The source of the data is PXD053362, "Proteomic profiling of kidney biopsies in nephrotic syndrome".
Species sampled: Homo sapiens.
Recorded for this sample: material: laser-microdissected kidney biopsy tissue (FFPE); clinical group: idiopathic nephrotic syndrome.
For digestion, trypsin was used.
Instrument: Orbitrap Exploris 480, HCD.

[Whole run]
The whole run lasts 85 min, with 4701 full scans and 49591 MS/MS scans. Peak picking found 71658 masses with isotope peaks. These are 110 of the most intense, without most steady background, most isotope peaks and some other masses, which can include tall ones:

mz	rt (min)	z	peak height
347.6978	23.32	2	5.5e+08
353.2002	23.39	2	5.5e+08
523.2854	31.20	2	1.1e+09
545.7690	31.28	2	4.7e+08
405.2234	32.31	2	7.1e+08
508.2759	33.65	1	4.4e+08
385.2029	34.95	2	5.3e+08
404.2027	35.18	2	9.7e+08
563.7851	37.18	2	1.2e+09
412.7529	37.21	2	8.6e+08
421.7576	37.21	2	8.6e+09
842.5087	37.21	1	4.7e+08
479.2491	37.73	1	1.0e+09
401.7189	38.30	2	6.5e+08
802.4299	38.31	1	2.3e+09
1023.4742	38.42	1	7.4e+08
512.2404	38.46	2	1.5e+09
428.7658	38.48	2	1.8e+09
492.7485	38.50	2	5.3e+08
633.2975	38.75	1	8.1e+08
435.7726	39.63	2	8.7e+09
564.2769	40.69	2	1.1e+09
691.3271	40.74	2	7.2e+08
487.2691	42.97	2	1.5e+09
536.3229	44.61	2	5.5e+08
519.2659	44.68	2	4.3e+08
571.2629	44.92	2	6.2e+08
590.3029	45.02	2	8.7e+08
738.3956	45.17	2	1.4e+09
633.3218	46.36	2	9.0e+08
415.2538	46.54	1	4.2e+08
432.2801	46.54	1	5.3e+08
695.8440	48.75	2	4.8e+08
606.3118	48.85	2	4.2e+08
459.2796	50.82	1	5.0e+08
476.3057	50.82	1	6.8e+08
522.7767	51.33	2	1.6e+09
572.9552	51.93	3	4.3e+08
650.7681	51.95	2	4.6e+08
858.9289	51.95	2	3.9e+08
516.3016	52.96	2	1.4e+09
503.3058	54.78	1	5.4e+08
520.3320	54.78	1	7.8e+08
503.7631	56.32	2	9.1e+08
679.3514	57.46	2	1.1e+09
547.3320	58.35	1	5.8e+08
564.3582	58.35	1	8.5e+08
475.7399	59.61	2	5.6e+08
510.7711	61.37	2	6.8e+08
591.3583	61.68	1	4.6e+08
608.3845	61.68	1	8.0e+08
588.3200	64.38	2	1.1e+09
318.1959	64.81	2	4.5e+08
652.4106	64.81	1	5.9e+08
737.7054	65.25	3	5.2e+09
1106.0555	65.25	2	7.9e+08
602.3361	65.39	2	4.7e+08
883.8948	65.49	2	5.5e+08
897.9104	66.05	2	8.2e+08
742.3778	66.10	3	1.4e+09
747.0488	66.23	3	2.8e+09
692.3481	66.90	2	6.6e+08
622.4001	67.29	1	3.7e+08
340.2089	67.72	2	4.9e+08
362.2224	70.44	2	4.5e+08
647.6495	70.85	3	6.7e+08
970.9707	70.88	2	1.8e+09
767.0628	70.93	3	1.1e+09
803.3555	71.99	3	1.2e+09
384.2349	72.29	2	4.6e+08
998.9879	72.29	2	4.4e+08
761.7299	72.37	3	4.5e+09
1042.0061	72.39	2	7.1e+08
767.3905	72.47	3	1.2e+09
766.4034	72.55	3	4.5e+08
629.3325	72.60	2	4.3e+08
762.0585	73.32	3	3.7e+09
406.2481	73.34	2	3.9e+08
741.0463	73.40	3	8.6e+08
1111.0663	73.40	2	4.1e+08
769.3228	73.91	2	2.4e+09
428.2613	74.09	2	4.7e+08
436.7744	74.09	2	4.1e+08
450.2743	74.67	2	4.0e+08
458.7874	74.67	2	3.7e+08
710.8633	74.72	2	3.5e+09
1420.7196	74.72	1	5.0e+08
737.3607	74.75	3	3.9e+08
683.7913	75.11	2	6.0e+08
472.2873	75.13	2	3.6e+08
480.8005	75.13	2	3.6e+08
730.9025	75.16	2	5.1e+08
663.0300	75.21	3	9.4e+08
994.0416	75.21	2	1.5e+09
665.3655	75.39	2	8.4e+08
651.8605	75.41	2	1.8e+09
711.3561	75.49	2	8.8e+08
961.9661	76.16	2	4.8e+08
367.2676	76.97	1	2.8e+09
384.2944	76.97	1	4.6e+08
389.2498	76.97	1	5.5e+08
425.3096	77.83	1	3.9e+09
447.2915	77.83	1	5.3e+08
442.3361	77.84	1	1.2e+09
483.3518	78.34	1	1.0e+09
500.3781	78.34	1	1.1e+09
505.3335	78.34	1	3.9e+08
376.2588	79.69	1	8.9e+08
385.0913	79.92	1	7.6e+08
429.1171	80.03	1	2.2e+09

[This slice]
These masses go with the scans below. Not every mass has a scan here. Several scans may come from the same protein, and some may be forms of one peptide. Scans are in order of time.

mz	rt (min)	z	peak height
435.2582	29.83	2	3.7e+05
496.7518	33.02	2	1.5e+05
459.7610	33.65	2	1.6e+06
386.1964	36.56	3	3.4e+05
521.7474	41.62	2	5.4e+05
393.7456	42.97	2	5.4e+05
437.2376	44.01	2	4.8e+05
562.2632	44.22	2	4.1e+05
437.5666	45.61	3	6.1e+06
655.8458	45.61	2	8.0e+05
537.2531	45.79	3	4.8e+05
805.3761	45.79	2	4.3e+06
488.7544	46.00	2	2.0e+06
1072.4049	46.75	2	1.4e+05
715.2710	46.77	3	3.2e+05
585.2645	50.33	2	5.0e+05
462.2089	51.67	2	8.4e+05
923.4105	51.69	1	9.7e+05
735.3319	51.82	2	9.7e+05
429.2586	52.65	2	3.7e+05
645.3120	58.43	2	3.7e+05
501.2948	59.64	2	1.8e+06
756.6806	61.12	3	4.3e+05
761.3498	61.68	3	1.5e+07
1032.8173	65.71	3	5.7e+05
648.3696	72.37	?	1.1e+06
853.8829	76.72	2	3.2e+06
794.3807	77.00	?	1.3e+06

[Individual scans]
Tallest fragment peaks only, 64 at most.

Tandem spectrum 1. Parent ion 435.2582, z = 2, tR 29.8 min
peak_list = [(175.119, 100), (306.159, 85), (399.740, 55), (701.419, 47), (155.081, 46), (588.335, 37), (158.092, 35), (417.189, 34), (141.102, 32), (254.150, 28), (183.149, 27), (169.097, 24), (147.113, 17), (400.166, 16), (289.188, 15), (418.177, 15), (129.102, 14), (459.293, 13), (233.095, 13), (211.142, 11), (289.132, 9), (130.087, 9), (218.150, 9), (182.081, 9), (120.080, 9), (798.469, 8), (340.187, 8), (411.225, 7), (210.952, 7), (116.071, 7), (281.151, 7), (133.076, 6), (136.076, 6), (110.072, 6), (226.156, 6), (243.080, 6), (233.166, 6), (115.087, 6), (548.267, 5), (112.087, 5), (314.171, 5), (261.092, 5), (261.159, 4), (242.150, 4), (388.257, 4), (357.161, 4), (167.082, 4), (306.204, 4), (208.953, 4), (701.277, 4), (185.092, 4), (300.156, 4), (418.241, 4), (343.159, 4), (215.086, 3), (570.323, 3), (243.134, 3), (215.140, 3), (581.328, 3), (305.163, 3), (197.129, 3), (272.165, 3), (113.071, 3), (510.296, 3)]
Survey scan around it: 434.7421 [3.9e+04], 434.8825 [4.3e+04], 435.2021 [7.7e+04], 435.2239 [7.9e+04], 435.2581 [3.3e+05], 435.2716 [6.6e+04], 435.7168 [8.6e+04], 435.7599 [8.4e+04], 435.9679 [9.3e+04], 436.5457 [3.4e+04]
Peak annotations: y(1)-H2O = 129.102 | y(1)-NH3 = 130.087 | a(2) = 141.102 | y(1) = 147.113 | b(2) = 169.097 | y(2) = 218.150 | internal AVA = 242.150 | y(3) = 289.188 | internal EAV = 300.156 | internal LEA = 314.171 | internal PLE = 340.187 | y(4) = 388.257 | y(8)^2 = 399.740 | b(4) = 411.225 | y(5) = 459.293 | internal PLEAV = 510.296 | y(6)-H2O = 570.323 | b(6) = 581.328 | y(6) = 588.335 | y(7) = 701.419 | y(8) = 798.469
Possible identities:
- APLEAVAAK [0.99]

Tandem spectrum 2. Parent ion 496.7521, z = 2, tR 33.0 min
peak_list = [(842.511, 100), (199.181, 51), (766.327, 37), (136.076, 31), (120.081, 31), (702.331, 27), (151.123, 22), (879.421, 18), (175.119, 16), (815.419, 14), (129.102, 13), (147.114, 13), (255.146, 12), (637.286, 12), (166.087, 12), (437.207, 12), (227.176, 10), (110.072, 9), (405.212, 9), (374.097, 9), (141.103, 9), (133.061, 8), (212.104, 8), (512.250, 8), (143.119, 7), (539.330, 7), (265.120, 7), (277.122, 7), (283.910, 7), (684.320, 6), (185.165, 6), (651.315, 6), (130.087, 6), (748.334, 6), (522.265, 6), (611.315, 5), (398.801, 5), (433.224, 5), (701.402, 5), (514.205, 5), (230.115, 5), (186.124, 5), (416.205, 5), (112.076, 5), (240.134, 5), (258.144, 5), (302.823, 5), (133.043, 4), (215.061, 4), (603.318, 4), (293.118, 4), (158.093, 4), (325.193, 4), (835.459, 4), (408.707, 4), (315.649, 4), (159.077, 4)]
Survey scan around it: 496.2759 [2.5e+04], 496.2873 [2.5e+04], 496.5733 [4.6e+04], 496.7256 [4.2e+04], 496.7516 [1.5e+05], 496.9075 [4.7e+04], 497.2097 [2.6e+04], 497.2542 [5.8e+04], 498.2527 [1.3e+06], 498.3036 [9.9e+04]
Peak annotations: y(1)-H2O = 129.102 | y(1)-NH3 = 130.087 | y(1) = 147.114 | a(2) = 199.181 | b(2) = 227.176 | y(2)-H2O = 258.144 | y(4) = 522.265 | y(5) = 637.286 | y(6)-CH4SO = 702.331 | y(6) = 766.327 | y(7)-CH4SO = 815.419 | y(7) = 879.421
Possible identities:
- LLEDM(ox)VEK [0.99]

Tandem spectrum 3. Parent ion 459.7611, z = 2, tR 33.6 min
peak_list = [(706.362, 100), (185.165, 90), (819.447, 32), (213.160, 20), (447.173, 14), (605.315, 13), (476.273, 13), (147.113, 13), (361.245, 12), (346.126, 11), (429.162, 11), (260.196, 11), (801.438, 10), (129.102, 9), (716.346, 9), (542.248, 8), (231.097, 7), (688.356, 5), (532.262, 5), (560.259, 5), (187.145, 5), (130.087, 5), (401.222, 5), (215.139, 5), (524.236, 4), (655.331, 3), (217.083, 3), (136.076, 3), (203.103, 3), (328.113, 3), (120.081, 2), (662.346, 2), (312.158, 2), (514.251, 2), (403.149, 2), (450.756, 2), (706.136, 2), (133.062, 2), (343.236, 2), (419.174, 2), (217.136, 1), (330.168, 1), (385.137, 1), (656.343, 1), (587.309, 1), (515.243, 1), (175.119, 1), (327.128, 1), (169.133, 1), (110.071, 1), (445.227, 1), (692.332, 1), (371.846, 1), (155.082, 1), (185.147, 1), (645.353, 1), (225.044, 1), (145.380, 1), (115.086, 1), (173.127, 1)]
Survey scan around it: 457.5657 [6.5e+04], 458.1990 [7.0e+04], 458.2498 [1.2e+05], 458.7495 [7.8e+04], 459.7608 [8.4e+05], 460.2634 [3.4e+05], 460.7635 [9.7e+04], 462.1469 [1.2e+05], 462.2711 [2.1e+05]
Peak annotations: y(1)-H2O = 129.102 | y(1)-NH3 = 130.087 | y(1) = 147.113 | a(2) = 185.165 | internal LT-CO = 187.145 | internal TE-CO = 203.103 | b(2) = 213.160 | internal LT = 215.139 | internal DT = 217.083 | internal TE = 231.097 | y(2) = 260.196 | internal DTL-H2O = 312.158 | internal TED-H2O = 328.113 | internal DTL = 330.168 | y(3)-H2O = 343.236 | internal TED = 346.126 | y(3) = 361.245 | y(7)-H2O^2 = 401.222 | internal TEDT = 447.173 | precursor-H2O^2 = 450.756 | y(4) = 476.273 | y(5)-H2O = 587.309 | y(5) = 605.315 | y(6)-H2O = 688.356 | y(6) = 706.362 | y(7)-H2O = 801.438 | y(7) = 819.447
Possible identities:
- VLTEDTLK [0.99]

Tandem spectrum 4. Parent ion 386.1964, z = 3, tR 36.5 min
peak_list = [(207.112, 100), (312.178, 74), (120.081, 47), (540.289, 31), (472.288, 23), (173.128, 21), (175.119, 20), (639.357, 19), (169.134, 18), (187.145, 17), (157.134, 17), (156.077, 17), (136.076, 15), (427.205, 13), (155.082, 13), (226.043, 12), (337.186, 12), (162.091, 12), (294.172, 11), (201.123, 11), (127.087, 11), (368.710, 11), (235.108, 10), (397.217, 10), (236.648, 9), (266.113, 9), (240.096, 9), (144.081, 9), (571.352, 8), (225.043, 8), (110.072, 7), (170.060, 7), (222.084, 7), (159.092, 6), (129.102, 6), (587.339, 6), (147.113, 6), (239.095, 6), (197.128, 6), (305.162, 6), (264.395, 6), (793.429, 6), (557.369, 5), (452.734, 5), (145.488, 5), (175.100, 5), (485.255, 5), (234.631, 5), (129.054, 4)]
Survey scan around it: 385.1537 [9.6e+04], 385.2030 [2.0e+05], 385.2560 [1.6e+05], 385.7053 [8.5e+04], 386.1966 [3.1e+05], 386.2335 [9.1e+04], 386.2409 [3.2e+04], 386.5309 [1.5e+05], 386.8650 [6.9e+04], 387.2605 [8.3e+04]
Peak annotations: immonium H = 110.072 | immonium F = 120.081 | internal GP-CO = 127.087 | internal GP = 155.082 | internal PV-CO = 169.134 | y(1) = 175.119 | internal PV = 197.128 | a(2) = 207.112 | b(2) = 235.108 | y(2) = 312.178 | y(6)^2 = 368.710 | y(7)^2 = 397.217 | y(3) = 427.205 | y(8)-H2O^2 = 452.734 | y(4) = 540.289 | y(5) = 639.357 | y(7) = 793.429
Possible identities:
- SFEGPVLDHR [0.99]

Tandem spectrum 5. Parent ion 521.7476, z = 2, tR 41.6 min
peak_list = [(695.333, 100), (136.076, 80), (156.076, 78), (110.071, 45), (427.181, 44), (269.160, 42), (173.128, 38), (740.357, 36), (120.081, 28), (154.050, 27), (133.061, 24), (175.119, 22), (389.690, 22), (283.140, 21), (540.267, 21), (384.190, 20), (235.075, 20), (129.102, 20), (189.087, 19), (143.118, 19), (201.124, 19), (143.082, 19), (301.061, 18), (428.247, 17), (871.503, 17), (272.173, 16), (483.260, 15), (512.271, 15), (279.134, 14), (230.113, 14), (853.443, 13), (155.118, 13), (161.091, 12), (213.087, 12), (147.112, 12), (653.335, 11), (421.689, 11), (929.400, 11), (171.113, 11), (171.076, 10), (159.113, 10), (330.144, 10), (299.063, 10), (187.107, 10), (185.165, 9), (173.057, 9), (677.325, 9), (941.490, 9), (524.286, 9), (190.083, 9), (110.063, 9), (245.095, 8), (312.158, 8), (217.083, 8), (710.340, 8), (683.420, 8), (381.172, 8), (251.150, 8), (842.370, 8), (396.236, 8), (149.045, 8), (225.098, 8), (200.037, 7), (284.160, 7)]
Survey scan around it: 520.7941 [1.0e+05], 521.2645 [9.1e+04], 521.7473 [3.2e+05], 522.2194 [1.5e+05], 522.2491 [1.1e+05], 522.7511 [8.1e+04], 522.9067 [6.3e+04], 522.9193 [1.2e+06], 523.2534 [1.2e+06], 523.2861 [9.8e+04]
Peak annotations: immonium H = 110.071 | y(1) = 156.076 | a(2) = 173.128 | b(2) = 201.124 | y(2)-H2O = 251.150 | y(2) = 269.160 | b(3)-CH4SO = 284.160 | internal PDV = 312.158 | b(3)-H2O = 330.144 | y(3) = 384.190 | y(7)-CH4SO^2 = 389.690 | y(7)^2 = 421.689 | internal PDVD = 427.181 | y(4) = 483.260 | internal PDVDL = 540.267 | y(6)-H2O = 677.325 | y(6) = 695.333 | y(7) = 842.370 | y(8) = 929.400
Possible identities:
- ISM(ox)PDVDLH [0.99]

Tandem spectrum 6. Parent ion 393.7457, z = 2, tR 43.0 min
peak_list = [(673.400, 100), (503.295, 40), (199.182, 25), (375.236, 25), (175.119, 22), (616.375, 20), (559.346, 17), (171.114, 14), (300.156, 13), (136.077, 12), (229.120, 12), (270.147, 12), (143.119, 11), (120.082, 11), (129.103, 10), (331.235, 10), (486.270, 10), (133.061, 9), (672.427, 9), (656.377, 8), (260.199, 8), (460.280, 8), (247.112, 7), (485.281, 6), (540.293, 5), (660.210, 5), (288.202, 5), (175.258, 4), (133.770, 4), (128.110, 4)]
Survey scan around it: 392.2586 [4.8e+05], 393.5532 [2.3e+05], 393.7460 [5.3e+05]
Peak annotations: a(2) = 143.119 | b(2) = 171.114 | y(1) = 175.119 | y(2) = 288.202 | y(3) = 375.236 | y(4)-H2O = 485.281 | y(4)-NH3 = 486.270 | y(4) = 503.295 | y(5) = 616.375 | y(6)-NH3 = 656.377 | y(6) = 673.400
Possible identities:
- LGLQSLR [0.99]

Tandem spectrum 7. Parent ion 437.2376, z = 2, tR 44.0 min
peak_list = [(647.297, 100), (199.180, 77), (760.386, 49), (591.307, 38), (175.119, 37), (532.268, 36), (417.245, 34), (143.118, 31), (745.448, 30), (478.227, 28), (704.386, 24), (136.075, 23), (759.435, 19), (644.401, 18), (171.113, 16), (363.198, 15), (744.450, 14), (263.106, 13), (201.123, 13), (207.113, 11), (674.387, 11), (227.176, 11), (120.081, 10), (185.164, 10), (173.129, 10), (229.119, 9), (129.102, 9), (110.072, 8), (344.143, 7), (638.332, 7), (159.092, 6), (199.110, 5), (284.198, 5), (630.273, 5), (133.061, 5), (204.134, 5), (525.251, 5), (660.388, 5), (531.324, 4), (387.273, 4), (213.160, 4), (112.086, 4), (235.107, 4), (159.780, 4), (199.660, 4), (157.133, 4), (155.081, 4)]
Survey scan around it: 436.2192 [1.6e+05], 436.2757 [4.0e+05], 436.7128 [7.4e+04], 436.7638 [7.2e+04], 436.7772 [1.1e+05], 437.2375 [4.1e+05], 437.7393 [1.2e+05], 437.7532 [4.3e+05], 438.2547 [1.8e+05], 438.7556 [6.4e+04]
Peak annotations: immonium R-NH3 = 112.086 | y(1) = 175.119 | a(2) = 199.180 | internal ID-CO = 201.123 | b(2) = 227.176 | internal ID = 229.119 | internal IDD = 344.143 | y(3) = 417.245 | y(4) = 532.268 | y(5)-NH3 = 630.273 | y(5) = 647.297 | y(6) = 760.386
Possible identities:
- LIDDE(me)VR [0.85]

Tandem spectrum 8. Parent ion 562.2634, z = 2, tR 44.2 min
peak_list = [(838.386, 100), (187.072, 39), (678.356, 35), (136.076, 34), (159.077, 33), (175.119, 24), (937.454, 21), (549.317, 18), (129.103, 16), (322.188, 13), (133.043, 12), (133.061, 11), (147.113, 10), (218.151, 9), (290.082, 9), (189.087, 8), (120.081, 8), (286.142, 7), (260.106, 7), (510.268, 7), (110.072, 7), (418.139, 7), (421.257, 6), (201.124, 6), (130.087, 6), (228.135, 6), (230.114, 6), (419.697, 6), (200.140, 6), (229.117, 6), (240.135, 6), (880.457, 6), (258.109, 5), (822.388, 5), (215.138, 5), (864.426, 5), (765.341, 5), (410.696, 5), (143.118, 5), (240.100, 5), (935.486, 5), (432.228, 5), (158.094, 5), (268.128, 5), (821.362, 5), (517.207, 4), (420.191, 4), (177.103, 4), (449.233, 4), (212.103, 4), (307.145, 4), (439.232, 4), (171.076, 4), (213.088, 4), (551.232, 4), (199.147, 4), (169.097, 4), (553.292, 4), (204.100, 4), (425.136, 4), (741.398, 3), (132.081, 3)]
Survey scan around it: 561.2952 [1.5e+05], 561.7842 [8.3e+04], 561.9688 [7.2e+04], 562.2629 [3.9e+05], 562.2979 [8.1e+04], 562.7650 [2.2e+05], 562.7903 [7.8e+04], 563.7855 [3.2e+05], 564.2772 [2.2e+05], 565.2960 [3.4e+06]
Peak annotations: immonium F = 120.081 | immonium C(cam) = 133.043 | y(1)-NH3 = 158.094 | a(2) = 159.077 | y(1) = 175.119 | b(2) = 187.072 | internal QV-CO = 200.140 | internal QV = 228.135 | internal EQ-CO = 230.114 | internal EQ-H2O = 240.100 | internal EQ = 258.109 | internal VC(cam) = 260.106 | b(3)-H2O = 268.128 | b(3) = 286.142 | internal C(cam)E = 290.082 | y(2) = 322.188 | y(6)-H2O^2 = 410.696 | internal C(cam)EQ = 418.139 | y(6)^2 = 419.697 | y(3) = 421.257 | internal VC(cam)EQ = 517.207 | y(4) = 549.317 | y(5) = 678.356 | y(6)-NH3 = 821.362 | y(6) = 838.386 | y(7) = 937.454
Possible identities:
- DAVC(cam)EQVFR [0.99]

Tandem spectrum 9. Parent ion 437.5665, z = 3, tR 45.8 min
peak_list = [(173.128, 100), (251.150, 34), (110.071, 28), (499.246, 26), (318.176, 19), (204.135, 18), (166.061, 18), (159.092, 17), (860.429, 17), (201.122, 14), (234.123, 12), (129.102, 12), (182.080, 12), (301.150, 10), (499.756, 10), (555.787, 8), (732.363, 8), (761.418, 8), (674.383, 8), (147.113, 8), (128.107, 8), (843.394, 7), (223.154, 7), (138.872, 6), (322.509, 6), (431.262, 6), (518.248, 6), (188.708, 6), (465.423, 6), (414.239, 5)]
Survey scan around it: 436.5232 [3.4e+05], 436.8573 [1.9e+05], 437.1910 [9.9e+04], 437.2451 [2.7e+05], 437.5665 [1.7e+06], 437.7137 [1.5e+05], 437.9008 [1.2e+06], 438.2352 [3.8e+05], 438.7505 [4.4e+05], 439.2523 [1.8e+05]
Peak annotations: immonium H = 110.071 | y(1)-H2O = 129.102 | y(1) = 147.113 | immonium W = 159.092 | a(2) = 173.128 | b(2) = 201.122 | y(2) = 204.135 | internal LH-CO = 223.154 | internal LH = 251.150 | y(3)-NH3 = 301.150 | y(3) = 318.176 | y(4)-NH3 = 414.239 | y(4) = 431.262 | y(8)^2 = 499.246 | y(9)^2 = 555.787 | y(6) = 732.363 | y(7)-NH3 = 843.394 | y(7) = 860.429
Possible identities:
- TVLHQDWLNGK [0.99]

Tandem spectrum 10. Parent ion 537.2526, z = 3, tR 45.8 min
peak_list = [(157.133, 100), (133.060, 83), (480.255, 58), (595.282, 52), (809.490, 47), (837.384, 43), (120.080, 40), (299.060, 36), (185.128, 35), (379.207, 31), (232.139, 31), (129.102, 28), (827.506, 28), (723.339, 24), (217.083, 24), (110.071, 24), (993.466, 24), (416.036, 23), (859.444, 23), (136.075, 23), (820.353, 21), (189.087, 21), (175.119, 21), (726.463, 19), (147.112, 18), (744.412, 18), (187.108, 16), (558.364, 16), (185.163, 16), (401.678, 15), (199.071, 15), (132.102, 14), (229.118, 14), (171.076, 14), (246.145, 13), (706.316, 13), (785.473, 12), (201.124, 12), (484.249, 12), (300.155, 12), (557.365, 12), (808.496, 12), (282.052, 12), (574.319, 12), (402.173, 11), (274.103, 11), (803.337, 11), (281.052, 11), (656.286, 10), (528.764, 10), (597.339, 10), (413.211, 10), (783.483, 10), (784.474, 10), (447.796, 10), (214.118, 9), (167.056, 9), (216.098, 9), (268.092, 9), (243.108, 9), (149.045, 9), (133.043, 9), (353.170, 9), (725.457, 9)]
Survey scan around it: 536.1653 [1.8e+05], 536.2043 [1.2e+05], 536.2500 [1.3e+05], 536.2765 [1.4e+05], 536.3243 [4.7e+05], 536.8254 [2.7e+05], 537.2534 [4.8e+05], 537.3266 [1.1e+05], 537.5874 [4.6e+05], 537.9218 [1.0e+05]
Peak annotations: immonium F = 120.080 | a(2) = 157.133 | y(1) = 175.119 | b(2) = 185.128 | y(2) = 232.139 | internal SEG = 274.103 | b(3) = 300.155 | y(6)-H2O^2 = 353.170 | y(3) = 379.207 | y(4) = 480.255 | y(5) = 595.282 | b(7)-H2O = 656.286 | y(6)-NH3 = 706.316 | y(6) = 723.339 | y(7)-NH3 = 820.353 | y(7) = 837.384 | y(9) = 993.466
Possible identities:
- ALDTSEGVNQDTFGR [0.99]

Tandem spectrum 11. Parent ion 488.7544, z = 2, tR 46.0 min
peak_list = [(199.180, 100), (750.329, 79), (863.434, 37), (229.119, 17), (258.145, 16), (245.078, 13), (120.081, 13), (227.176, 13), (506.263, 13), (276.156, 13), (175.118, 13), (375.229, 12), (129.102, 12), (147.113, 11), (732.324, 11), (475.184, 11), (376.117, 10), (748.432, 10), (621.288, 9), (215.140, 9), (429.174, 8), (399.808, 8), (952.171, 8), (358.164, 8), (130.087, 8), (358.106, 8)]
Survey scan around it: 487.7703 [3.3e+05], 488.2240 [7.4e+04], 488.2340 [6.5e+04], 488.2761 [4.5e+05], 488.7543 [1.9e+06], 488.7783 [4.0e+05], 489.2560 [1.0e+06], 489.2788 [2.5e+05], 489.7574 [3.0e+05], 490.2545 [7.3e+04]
Relative to scan 2, the neutral mass is about 16.00 Da lighter. Recurring here: scan 2's b(2) and y(1). Moved by the same mass: that scan's y(4) to 506.263, y(5) to 621.288, y(6) to 750.329, y(7) to 863.434.
Peak annotations: y(1)-H2O = 129.102 | y(1)-NH3 = 130.087 | y(1) = 147.113 | a(2) = 199.180 | b(2) = 227.176 | internal VE = 229.119 | internal ED = 245.078 | y(2)-H2O = 258.145 | y(2) = 276.156 | internal EDM-H2O = 358.106 | internal LED = 358.164 | y(3) = 375.229 | internal EDM = 376.117 | internal EDMV = 475.184 | y(4) = 506.263 | y(5) = 621.288 | y(6)-H2O = 732.324 | y(6) = 750.329 | y(7) = 863.434
Possible identities:
- LLEDMVEK [0.99]

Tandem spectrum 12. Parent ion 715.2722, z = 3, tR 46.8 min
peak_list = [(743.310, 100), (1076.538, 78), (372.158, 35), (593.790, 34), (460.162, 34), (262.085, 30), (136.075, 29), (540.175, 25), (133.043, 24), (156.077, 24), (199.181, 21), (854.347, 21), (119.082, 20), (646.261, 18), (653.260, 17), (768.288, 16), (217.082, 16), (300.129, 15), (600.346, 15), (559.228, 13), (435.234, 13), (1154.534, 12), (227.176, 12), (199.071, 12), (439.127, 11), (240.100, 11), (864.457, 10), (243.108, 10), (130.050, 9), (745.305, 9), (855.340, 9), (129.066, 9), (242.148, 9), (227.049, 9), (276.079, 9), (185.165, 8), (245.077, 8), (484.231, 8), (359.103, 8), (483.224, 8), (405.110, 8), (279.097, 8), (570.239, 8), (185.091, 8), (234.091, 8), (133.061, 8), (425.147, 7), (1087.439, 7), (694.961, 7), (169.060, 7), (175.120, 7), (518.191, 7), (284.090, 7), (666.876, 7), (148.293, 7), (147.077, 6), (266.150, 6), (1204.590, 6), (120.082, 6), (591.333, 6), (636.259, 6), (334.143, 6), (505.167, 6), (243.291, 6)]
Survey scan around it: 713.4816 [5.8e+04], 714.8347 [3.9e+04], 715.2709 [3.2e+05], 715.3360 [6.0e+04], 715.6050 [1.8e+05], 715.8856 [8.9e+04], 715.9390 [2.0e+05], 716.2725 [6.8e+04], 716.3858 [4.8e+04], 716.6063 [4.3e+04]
Peak annotations: immonium C(cam) = 133.043 | immonium Y = 136.075 | y(1) = 156.077 | internal PS = 185.091 | internal SE-H2O = 199.071 | internal SE = 217.082 | a(2) = 234.091 | y(2) = 243.108 | internal DE = 245.077 | b(2) = 262.085 | internal YD = 279.097 | y(3) = 300.129 | y(7)^2 = 372.158 | internal DEC(cam) = 405.110 | b(3) = 425.147 | internal C(cam)YD = 439.127 | y(4) = 460.162 | internal C(cam)SEQ = 505.167 | internal IDEC(cam) = 518.191 | b(4) = 540.175 | y(5) = 559.228 | y(6) = 646.261 | b(5) = 653.260 | y(7) = 743.310 | b(6) = 768.288 | y(8)-NH3 = 854.347 | y(10) = 1087.439
Possible identities:
- TC(cam)YDIDEC(cam)SEQPSVC(cam)GSH [0.99]

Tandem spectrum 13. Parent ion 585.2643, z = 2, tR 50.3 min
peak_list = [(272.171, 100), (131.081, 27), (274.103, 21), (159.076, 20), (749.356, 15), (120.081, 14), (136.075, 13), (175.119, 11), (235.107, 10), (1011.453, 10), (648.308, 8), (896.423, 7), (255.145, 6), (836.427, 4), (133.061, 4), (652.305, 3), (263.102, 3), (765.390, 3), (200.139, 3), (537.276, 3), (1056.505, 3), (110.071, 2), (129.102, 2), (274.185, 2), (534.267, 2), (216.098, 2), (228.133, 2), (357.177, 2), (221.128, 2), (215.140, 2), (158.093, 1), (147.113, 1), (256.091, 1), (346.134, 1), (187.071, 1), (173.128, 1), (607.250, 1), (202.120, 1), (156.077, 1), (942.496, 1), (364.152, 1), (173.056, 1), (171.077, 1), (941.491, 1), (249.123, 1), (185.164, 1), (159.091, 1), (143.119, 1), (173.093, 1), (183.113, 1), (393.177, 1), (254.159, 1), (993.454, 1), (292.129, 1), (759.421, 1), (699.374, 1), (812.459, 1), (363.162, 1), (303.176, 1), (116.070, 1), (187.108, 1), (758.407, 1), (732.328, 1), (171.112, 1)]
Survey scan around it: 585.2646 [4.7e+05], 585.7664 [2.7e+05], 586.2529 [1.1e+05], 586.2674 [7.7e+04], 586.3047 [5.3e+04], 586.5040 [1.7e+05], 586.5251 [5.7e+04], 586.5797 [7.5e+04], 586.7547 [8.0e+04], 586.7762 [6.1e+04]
Peak annotations: immonium F = 120.081 | a(2) = 131.081 | y(1)-NH3 = 158.093 | b(2) = 159.076 | y(1) = 175.119 | internal AD = 187.071 | internal TN = 216.098 | internal FT-CO = 221.128 | internal DF-CO = 235.107 | internal FT = 249.123 | y(2)-H2O = 254.159 | y(2)-NH3 = 255.145 | b(3)-H2O = 256.091 | internal DF = 263.102 | y(2) = 272.171 | b(3) = 274.103 | internal DFT = 364.152 | y(4) = 534.267 | y(5) = 648.308 | y(6)-NH3 = 732.328 | y(6) = 749.356 | y(7) = 896.423 | y(8) = 1011.453
Possible identities:
- SADFTNFDPR [0.99]

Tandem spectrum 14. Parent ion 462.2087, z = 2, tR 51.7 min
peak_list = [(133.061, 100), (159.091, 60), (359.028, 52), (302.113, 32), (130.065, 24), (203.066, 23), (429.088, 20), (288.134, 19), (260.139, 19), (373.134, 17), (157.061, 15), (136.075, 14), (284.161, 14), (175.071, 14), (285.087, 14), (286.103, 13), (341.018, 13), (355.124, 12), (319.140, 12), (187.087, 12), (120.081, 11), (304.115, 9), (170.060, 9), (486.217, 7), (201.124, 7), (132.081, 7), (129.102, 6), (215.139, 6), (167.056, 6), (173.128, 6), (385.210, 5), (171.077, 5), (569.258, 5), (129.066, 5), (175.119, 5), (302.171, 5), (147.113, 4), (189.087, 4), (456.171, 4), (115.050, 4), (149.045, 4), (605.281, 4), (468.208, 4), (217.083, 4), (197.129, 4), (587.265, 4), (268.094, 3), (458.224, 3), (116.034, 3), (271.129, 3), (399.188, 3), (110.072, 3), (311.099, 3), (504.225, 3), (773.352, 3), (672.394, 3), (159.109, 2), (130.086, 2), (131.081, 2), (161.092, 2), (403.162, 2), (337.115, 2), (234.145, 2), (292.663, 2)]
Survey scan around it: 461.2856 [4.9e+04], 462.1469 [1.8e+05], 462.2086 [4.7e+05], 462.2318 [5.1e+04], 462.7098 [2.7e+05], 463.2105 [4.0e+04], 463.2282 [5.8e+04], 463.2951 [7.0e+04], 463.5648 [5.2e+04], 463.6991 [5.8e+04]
Peak annotations: y(1)-H2O = 115.050 | y(1)-NH3 = 116.034 | y(1) = 133.061 | immonium W = 159.091 | internal TS-CO = 161.092 | internal TS-H2O = 171.077 | internal SL-CO = 173.128 | a(2) = 175.071 | internal TS = 189.087 | internal LT-H2O = 197.129 | internal SL = 201.124 | b(2) = 203.066 | internal LT = 215.139 | internal DT = 217.083 | internal TW-CO = 260.139 | internal TSL-H2O = 284.161 | b(3)-H2O = 286.103 | internal TW = 288.134 | y(2)-NH3 = 302.113 | internal TSL = 302.171 | b(3) = 304.115 | y(2) = 319.140 | b(4)-H2O = 373.134 | y(3)-NH3 = 403.162 | b(5)-H2O = 486.217 | b(5) = 504.225 | b(6)-H2O = 587.265 | b(6) = 605.281 | b(7)-H2O = 773.352
Possible identities:
- SDTSLTWN [0.98]

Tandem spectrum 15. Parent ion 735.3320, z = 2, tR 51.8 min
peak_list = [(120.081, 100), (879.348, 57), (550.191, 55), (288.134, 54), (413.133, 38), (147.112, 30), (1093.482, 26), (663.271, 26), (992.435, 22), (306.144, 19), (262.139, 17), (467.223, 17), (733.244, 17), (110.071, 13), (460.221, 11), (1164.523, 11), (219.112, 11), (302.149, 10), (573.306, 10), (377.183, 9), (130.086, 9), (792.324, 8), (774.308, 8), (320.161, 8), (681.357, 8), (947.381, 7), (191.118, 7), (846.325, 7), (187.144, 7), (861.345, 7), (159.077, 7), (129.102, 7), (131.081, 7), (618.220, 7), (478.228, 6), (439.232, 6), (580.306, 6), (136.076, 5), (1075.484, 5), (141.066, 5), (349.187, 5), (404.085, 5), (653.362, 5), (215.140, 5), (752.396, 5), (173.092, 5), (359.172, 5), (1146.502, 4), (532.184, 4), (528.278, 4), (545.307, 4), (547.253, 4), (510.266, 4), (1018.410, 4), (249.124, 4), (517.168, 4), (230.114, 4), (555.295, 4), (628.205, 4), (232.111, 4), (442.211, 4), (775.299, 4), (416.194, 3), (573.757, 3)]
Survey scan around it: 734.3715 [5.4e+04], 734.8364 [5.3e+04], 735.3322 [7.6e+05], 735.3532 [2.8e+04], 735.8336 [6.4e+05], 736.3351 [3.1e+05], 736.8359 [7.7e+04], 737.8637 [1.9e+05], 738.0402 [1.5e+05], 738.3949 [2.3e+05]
Peak annotations: immonium H = 110.071 | immonium F = 120.081 | y(1)-H2O = 129.102 | y(1)-NH3 = 130.086 | a(2) = 131.081 | b(2)-H2O = 141.066 | y(1) = 147.112 | b(2) = 159.077 | internal AT = 173.092 | internal TL-CO = 187.144 | internal FA-CO = 191.118 | internal TL = 215.140 | internal FA = 219.112 | internal TF = 249.124 | y(2) = 262.139 | b(3)-H2O = 288.134 | internal TFA-H2O = 302.149 | b(3) = 306.144 | internal TFA = 320.161 | a(4) = 349.187 | b(4)-H2O = 359.172 | b(4) = 377.183 | internal HC(triox)D = 404.085 | y(3) = 413.133 | b(5)-H2O = 460.221 | internal SELH = 467.223 | b(5) = 478.228 | internal LHC(triox)D = 517.168 | y(4)-H2O = 532.184 | y(4) = 550.191 | b(6)-H2O = 573.306 | y(10)-H2O^2 = 573.757 | y(5) = 663.271 | y(6)-H2O = 774.308 | y(6)-NH3 = 775.299 | y(6) = 792.324 | y(7)-H2O = 861.345 | y(7) = 879.348 | y(8) = 992.435 | y(9) = 1093.482 | y(10)-H2O = 1146.502 | y(10) = 1164.523
Possible identities:
- GTFATLSELHC(triox)DK [0.90]

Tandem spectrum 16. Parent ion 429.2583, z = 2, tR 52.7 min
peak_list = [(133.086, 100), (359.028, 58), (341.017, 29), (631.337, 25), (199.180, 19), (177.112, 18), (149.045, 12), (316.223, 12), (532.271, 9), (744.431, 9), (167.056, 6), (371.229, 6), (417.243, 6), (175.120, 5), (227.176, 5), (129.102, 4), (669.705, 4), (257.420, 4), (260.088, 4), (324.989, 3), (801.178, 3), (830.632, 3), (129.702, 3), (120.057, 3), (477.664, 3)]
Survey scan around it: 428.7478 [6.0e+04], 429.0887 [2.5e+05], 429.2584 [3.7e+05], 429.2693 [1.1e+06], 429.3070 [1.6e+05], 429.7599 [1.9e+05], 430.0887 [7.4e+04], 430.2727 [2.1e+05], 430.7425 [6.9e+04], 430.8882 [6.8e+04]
Peak annotations: y(1) = 175.120 | a(2) = 199.180 | b(2) = 227.176 | y(3) = 417.243 | y(4) = 532.271 | y(5) = 631.337 | y(6) = 744.431
Possible identities:
- ILVDLER [0.80]
- LLVDELR [0.10]
More than one peptide fits the precursor and some of the fragments.

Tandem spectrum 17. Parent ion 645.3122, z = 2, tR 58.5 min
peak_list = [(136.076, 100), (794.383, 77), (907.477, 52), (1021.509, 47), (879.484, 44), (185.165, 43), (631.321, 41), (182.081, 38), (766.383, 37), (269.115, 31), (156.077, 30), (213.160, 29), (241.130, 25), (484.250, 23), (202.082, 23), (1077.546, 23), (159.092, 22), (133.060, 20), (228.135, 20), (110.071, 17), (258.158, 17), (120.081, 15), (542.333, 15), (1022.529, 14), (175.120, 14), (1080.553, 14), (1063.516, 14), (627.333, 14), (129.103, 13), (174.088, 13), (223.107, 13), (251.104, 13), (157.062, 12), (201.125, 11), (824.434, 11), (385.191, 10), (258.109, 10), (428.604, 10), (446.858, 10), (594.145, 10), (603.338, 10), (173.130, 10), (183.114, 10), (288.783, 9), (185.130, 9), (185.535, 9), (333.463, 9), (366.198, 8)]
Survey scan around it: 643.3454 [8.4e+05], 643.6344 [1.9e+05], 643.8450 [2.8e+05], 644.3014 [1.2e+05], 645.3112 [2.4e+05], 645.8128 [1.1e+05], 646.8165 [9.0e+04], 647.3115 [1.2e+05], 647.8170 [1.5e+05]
Peak annotations: immonium F = 120.081 | immonium Y = 136.076 | internal NS-CO = 174.088 | y(1) = 182.081 | internal NS = 202.082 | internal LN = 228.135 | b(2)-NH3 = 241.130 | y(2)-H2O = 251.104 | b(2) = 258.158 | y(2) = 269.115 | b(4) = 484.250 | b(5) = 631.321 | b(6) = 794.383 | b(7) = 907.477 | b(8) = 1021.509
Possible identities:
- TRPEFYLNSY [0.99]

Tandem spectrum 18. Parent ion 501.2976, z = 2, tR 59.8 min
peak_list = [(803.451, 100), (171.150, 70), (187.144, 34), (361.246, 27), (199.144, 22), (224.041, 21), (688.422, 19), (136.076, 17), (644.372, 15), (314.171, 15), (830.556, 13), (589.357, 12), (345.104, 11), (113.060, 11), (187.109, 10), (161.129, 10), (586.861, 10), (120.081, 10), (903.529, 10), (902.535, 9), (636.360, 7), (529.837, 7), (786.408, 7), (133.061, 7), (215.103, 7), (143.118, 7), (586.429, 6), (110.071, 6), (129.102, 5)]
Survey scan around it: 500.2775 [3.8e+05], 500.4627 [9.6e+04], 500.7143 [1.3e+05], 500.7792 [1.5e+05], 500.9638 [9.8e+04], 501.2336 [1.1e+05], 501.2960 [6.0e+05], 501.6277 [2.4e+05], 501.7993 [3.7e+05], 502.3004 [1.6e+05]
Peak annotations: no ion series assigned
Possible identities: not identified

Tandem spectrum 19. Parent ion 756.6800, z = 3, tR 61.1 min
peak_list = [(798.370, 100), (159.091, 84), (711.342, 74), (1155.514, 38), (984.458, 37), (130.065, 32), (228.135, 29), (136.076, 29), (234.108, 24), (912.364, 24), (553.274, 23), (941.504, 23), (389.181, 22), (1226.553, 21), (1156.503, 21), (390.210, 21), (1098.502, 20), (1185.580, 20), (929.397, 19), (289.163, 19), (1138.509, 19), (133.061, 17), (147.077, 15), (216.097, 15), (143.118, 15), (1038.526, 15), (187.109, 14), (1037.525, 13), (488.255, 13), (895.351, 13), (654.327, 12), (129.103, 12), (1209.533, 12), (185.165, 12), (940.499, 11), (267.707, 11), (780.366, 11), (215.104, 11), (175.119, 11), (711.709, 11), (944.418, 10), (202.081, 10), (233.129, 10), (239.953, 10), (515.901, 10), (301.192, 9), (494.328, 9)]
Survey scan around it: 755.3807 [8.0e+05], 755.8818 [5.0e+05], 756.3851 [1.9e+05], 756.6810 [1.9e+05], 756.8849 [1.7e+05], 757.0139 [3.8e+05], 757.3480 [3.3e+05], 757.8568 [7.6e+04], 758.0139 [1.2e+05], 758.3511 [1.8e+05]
Peak annotations: immonium Y = 136.076 | immonium W = 159.091 | y(1) = 175.119 | internal NS = 202.081 | internal TGG = 216.097 | b(2) = 228.135 | y(3) = 289.163 | y(4) = 390.210 | y(5) = 553.274 | y(6) = 654.327 | y(7) = 711.342 | y(8)-H2O = 780.366 | y(8) = 798.370 | b(9)-NH3 = 912.364 | b(9) = 929.397 | y(9) = 984.458 | y(10) = 1098.502 | y(11)-NH3 = 1138.509 | y(11) = 1155.514 | y(12)-NH3 = 1209.533 | y(12) = 1226.553
Possible identities:
- INSNDDNGVLAGNWSGTYTGGR [0.99]

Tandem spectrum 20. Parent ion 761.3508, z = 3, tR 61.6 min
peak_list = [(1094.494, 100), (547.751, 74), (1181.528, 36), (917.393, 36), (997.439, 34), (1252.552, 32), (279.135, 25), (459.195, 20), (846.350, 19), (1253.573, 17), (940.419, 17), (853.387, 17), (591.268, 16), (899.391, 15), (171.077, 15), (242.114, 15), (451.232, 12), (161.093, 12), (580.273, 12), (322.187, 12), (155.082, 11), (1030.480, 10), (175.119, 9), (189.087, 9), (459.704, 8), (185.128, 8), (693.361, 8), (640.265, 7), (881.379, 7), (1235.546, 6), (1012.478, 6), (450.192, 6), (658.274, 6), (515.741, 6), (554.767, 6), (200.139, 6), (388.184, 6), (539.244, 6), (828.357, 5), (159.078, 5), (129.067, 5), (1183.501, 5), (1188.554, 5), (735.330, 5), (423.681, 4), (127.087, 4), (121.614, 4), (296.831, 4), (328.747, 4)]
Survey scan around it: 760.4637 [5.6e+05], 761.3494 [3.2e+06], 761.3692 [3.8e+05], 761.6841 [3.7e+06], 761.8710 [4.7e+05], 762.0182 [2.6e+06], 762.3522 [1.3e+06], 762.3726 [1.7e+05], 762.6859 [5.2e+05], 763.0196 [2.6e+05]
Peak annotations: internal AS = 159.078 | y(1) = 175.119 | y(2) = 322.187 | b(9)^2 = 515.741 | y(9)^2 = 547.751 | y(10)^2 = 591.268 | b(14)^2 = 735.330 | b(9)-H2O = 1012.478 | b(9) = 1030.480 | y(9) = 1094.494 | y(10) = 1181.528 | b(11) = 1188.554 | y(11)-NH3 = 1235.546 | y(11) = 1252.552
Possible identities:
- QYSSHVSLQASSGHM(ox)WGTFR [0.50]

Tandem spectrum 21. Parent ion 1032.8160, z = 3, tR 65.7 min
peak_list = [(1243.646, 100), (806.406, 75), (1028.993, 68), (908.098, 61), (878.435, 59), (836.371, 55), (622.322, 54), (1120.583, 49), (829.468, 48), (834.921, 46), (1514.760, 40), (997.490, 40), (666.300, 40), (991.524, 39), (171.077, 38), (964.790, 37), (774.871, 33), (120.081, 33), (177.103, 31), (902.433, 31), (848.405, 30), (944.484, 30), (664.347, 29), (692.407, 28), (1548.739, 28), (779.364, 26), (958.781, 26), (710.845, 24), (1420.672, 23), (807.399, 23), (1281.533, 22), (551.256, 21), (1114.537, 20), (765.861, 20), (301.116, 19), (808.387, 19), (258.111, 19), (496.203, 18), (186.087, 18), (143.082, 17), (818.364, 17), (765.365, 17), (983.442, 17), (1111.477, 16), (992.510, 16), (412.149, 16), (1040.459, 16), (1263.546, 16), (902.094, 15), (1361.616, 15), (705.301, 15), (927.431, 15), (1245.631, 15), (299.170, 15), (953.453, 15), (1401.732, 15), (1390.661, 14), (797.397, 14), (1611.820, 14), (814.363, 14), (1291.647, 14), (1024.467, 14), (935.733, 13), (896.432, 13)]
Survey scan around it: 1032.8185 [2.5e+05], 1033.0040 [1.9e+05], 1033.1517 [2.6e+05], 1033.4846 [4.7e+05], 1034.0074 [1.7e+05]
Peak annotations: immonium F = 120.081 | a(2) = 177.103 | internal P(ox)GS = 258.111 | internal PP(ox)GP(ox)D = 496.203 | y(11)^2 = 622.322 | y(12)-NH3^2 = 664.347 | y(6) = 692.407 | y(15)-H2O^2 = 797.397 | y(15)^2 = 806.406 | y(7) = 829.468 | y(16)^2 = 834.921 | y(8) = 944.484 | y(29)^3 = 964.790 | y(20)^2 = 1028.993 | b(11) = 1040.459 | y(11) = 1243.646 | b(28)^2 = 1361.616 | y(13) = 1401.732 | y(14) = 1514.760 | y(15) = 1611.820
Possible identities:
- GFP(ox)GPP(ox)GP(ox)DGLP(ox)GSMGPP(ox)GTP(ox)SVDHGFLVTR [0.15]
- GFP(ox)GP(ox)P(ox)GPDGLP(ox)GSMGPP(ox)GTP(ox)SVDHGFLVTR [0.15]
The peaks do not settle the modification site.

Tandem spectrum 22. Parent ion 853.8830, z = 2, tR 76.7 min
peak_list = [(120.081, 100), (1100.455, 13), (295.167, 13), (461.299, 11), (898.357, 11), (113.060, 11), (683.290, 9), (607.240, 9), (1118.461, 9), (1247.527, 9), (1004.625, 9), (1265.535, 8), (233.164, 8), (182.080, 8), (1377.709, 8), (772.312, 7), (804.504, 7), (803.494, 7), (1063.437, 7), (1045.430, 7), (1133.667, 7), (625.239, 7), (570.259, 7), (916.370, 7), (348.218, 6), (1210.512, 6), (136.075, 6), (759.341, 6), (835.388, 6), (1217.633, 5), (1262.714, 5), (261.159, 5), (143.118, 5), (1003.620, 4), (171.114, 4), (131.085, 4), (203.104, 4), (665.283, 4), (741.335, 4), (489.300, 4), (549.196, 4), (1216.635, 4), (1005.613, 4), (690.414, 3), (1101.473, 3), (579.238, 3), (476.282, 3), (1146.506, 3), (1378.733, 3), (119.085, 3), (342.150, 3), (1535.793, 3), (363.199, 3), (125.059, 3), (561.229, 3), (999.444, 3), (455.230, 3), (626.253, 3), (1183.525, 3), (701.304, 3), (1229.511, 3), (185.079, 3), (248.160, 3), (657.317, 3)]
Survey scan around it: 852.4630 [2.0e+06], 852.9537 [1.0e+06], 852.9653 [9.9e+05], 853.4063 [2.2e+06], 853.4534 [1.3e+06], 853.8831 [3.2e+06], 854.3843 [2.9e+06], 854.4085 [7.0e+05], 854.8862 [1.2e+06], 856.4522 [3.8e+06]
Peak annotations: immonium F = 120.081 | immonium Y = 136.075 | y(1) = 182.080 | b(2) = 203.104 | y(2) = 295.167 | internal PPM(ox) = 342.150 | internal PPM(ox)L = 455.230 | internal PPM(ox)LD = 570.259 | b(6) = 657.317 | b(11)-H2O = 1100.455 | b(11) = 1118.461 | b(12)-H2O = 1247.527 | b(12) = 1265.535
Possible identities:
- TTPPM(ox)LDSDGSFFLY [0.40]
- TTP(ox)PMLDSDGSFFLY [0.20]
- TTPP(ox)MLDSDGSFFLY [0.15]
The peaks do not settle the modification site.

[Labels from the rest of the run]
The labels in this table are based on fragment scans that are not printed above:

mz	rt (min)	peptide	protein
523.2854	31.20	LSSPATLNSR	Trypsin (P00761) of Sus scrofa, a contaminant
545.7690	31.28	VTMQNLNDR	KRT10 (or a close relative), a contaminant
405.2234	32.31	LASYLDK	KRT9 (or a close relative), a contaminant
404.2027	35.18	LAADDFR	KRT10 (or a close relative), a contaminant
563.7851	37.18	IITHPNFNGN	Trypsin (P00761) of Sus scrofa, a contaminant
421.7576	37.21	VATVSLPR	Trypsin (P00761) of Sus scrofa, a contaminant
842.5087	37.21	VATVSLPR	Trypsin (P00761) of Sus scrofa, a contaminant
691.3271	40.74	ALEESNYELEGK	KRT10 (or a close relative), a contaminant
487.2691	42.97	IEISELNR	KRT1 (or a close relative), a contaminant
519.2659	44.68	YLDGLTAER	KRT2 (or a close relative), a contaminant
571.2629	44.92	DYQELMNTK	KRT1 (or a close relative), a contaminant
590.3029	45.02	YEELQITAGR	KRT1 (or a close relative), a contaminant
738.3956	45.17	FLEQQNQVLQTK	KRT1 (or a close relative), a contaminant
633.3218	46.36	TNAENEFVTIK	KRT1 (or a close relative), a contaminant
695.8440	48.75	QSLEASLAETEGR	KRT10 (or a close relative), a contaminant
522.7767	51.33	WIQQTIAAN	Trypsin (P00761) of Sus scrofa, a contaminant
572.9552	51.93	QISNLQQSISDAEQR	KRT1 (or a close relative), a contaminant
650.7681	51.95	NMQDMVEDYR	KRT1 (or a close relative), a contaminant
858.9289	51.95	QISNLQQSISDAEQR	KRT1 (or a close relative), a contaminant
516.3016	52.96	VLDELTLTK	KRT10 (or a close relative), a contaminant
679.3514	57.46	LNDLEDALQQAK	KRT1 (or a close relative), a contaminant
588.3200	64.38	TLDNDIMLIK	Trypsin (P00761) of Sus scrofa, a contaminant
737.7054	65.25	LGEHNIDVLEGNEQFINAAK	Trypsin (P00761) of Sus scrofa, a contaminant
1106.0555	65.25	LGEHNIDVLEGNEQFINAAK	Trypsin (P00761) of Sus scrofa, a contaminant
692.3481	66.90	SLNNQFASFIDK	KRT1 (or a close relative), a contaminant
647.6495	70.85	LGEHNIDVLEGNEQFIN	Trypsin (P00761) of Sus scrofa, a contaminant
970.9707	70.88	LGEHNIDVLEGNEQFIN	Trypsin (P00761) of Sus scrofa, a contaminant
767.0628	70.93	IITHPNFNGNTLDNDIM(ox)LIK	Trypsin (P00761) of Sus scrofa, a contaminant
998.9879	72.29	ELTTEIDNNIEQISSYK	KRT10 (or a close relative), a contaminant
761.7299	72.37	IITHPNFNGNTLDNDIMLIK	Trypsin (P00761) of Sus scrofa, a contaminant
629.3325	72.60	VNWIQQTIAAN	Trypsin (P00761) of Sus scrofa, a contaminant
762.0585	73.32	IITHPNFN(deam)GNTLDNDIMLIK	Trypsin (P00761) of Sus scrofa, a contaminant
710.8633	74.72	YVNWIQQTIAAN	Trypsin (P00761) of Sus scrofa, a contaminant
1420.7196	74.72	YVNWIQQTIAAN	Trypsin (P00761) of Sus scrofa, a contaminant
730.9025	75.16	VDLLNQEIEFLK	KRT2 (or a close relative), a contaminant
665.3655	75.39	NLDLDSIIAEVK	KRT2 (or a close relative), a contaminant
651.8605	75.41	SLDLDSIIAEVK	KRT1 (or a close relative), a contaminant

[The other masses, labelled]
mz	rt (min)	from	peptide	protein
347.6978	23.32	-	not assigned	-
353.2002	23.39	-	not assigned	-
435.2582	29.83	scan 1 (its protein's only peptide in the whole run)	APLEAVAAK	SCGB1D1 (rests on one peptide)
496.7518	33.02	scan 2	LLEDM(ox)VEK	SCGB2A1
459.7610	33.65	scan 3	VLTEDTLK	COL6A3
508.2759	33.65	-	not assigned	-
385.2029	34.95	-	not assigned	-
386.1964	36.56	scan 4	SFEGPVLDHR	C8B
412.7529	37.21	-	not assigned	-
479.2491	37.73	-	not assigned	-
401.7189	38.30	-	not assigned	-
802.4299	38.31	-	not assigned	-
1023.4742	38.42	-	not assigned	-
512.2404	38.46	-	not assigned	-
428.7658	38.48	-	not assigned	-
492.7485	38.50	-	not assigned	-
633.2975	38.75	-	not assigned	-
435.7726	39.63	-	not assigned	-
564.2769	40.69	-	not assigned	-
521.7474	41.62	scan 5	ISM(ox)PDVDLH	AHNAK
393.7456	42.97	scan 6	LGLQSLR	ARF4
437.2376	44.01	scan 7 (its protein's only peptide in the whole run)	LIDDE(me)VR	AFG3L2 (rests on one peptide)
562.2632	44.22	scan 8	DAVC(cam)EQVFR	RBP5
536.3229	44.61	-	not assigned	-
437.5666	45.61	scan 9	TVLHQDWLNGK	Immunoglobulin gamma-1 heavy chain (P0DOX5) (or a close relative)
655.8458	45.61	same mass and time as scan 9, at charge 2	TVLHQDWLNGK	Immunoglobulin gamma-1 heavy chain (P0DOX5) (or a close relative)
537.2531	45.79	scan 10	ALDTSEGVNQDTFGR	COL6A3
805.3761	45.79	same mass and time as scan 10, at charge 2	ALDTSEGVNQDTFGR	COL6A3
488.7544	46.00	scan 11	LLEDMVEK	SCGB2A1
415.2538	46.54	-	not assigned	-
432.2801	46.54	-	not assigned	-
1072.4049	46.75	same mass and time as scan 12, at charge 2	TC(cam)YDIDEC(cam)SEQPSVC(cam)GSH	NID1
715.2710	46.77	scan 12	TC(cam)YDIDEC(cam)SEQPSVC(cam)GSH	NID1
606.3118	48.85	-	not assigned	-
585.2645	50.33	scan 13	SADFTNFDPR	CA2
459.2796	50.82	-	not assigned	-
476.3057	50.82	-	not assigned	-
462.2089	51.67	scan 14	SDTSLTWN	LTF
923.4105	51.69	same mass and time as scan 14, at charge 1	SDTSLTWN	LTF
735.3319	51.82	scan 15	GTFATLSELHC(triox)DK	HBB (or a close relative)
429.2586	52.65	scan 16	ILVDLER (uncertain)	-
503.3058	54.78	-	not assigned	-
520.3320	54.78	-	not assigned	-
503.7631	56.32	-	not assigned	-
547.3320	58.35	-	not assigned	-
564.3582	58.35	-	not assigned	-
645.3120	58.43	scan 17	TRPEFYLNSY	COL6A3
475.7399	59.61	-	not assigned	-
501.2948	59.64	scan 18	not assigned	-
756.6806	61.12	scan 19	INSNDDNGVLAGNWSGTYTGGR	TGM3
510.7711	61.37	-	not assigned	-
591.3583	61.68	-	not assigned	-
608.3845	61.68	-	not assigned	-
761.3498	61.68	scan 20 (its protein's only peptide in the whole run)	QYSSHVSLQASSGHM(ox)WGTFR (uncertain)	POLDIP2, if the peptide is right (rests on one peptide)
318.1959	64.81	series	probably an ethoxylated polymer, one of a series with steps of C2H4O	-
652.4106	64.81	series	probably an ethoxylated polymer, one of a series with steps of C2H4O	-
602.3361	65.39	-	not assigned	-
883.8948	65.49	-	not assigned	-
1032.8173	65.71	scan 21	GFP(ox)GPP(ox)GP(ox)DGLP(ox)GSMGPP(ox)GTP(ox)SVDHGFLVTR (only a guess)	COL4A1, if the peptide is right
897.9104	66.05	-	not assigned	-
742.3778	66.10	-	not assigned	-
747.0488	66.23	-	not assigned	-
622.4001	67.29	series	probably an ethoxylated polymer, one of a series with steps of C2H4O	-
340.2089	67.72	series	probably an ethoxylated polymer, one of a series with steps of C2H4O	-
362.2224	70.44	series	probably an ethoxylated polymer, one of a series with steps of C2H4O	-
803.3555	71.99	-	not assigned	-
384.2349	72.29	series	probably an ethoxylated polymer, one of a series with steps of C2H4O	-
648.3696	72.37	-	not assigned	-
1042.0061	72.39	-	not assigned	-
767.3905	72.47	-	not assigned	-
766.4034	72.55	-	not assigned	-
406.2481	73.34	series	probably an ethoxylated polymer, one of a series with steps of C2H4O	-
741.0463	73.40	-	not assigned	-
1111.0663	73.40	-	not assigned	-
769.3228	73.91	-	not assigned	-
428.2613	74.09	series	probably an ethoxylated polymer, one of a series with steps of C2H4O	-
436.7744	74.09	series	probably an ethoxylated polymer, one of a series with steps of C2H4O	-
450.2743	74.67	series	probably an ethoxylated polymer, one of a series with steps of C2H4O	-
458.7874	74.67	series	probably an ethoxylated polymer, one of a series with steps of C2H4O	-
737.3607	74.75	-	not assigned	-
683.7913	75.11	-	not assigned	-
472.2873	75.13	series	probably an ethoxylated polymer, one of a series with steps of C2H4O	-
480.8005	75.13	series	probably an ethoxylated polymer, one of a series with steps of C2H4O	-
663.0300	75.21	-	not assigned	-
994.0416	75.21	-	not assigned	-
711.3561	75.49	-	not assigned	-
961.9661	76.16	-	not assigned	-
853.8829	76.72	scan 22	TTPPM(ox)LDSDGSFFLY (only a guess)	IGHG2 (or a close relative), if the peptide is right
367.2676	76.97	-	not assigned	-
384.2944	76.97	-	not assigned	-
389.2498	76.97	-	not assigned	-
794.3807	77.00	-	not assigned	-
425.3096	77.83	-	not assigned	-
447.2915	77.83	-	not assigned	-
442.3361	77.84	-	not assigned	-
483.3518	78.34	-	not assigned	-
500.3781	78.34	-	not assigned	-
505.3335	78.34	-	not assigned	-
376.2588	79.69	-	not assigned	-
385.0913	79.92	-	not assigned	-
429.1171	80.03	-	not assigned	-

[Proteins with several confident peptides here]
- Scans 3, 10 and 17: 3 peptides of Collagen alpha-3(VI) chain (COL6A3, P12111). These scans cover residues 1076-1085, 1924-1931 and 2406-2420 of its 3177 residues.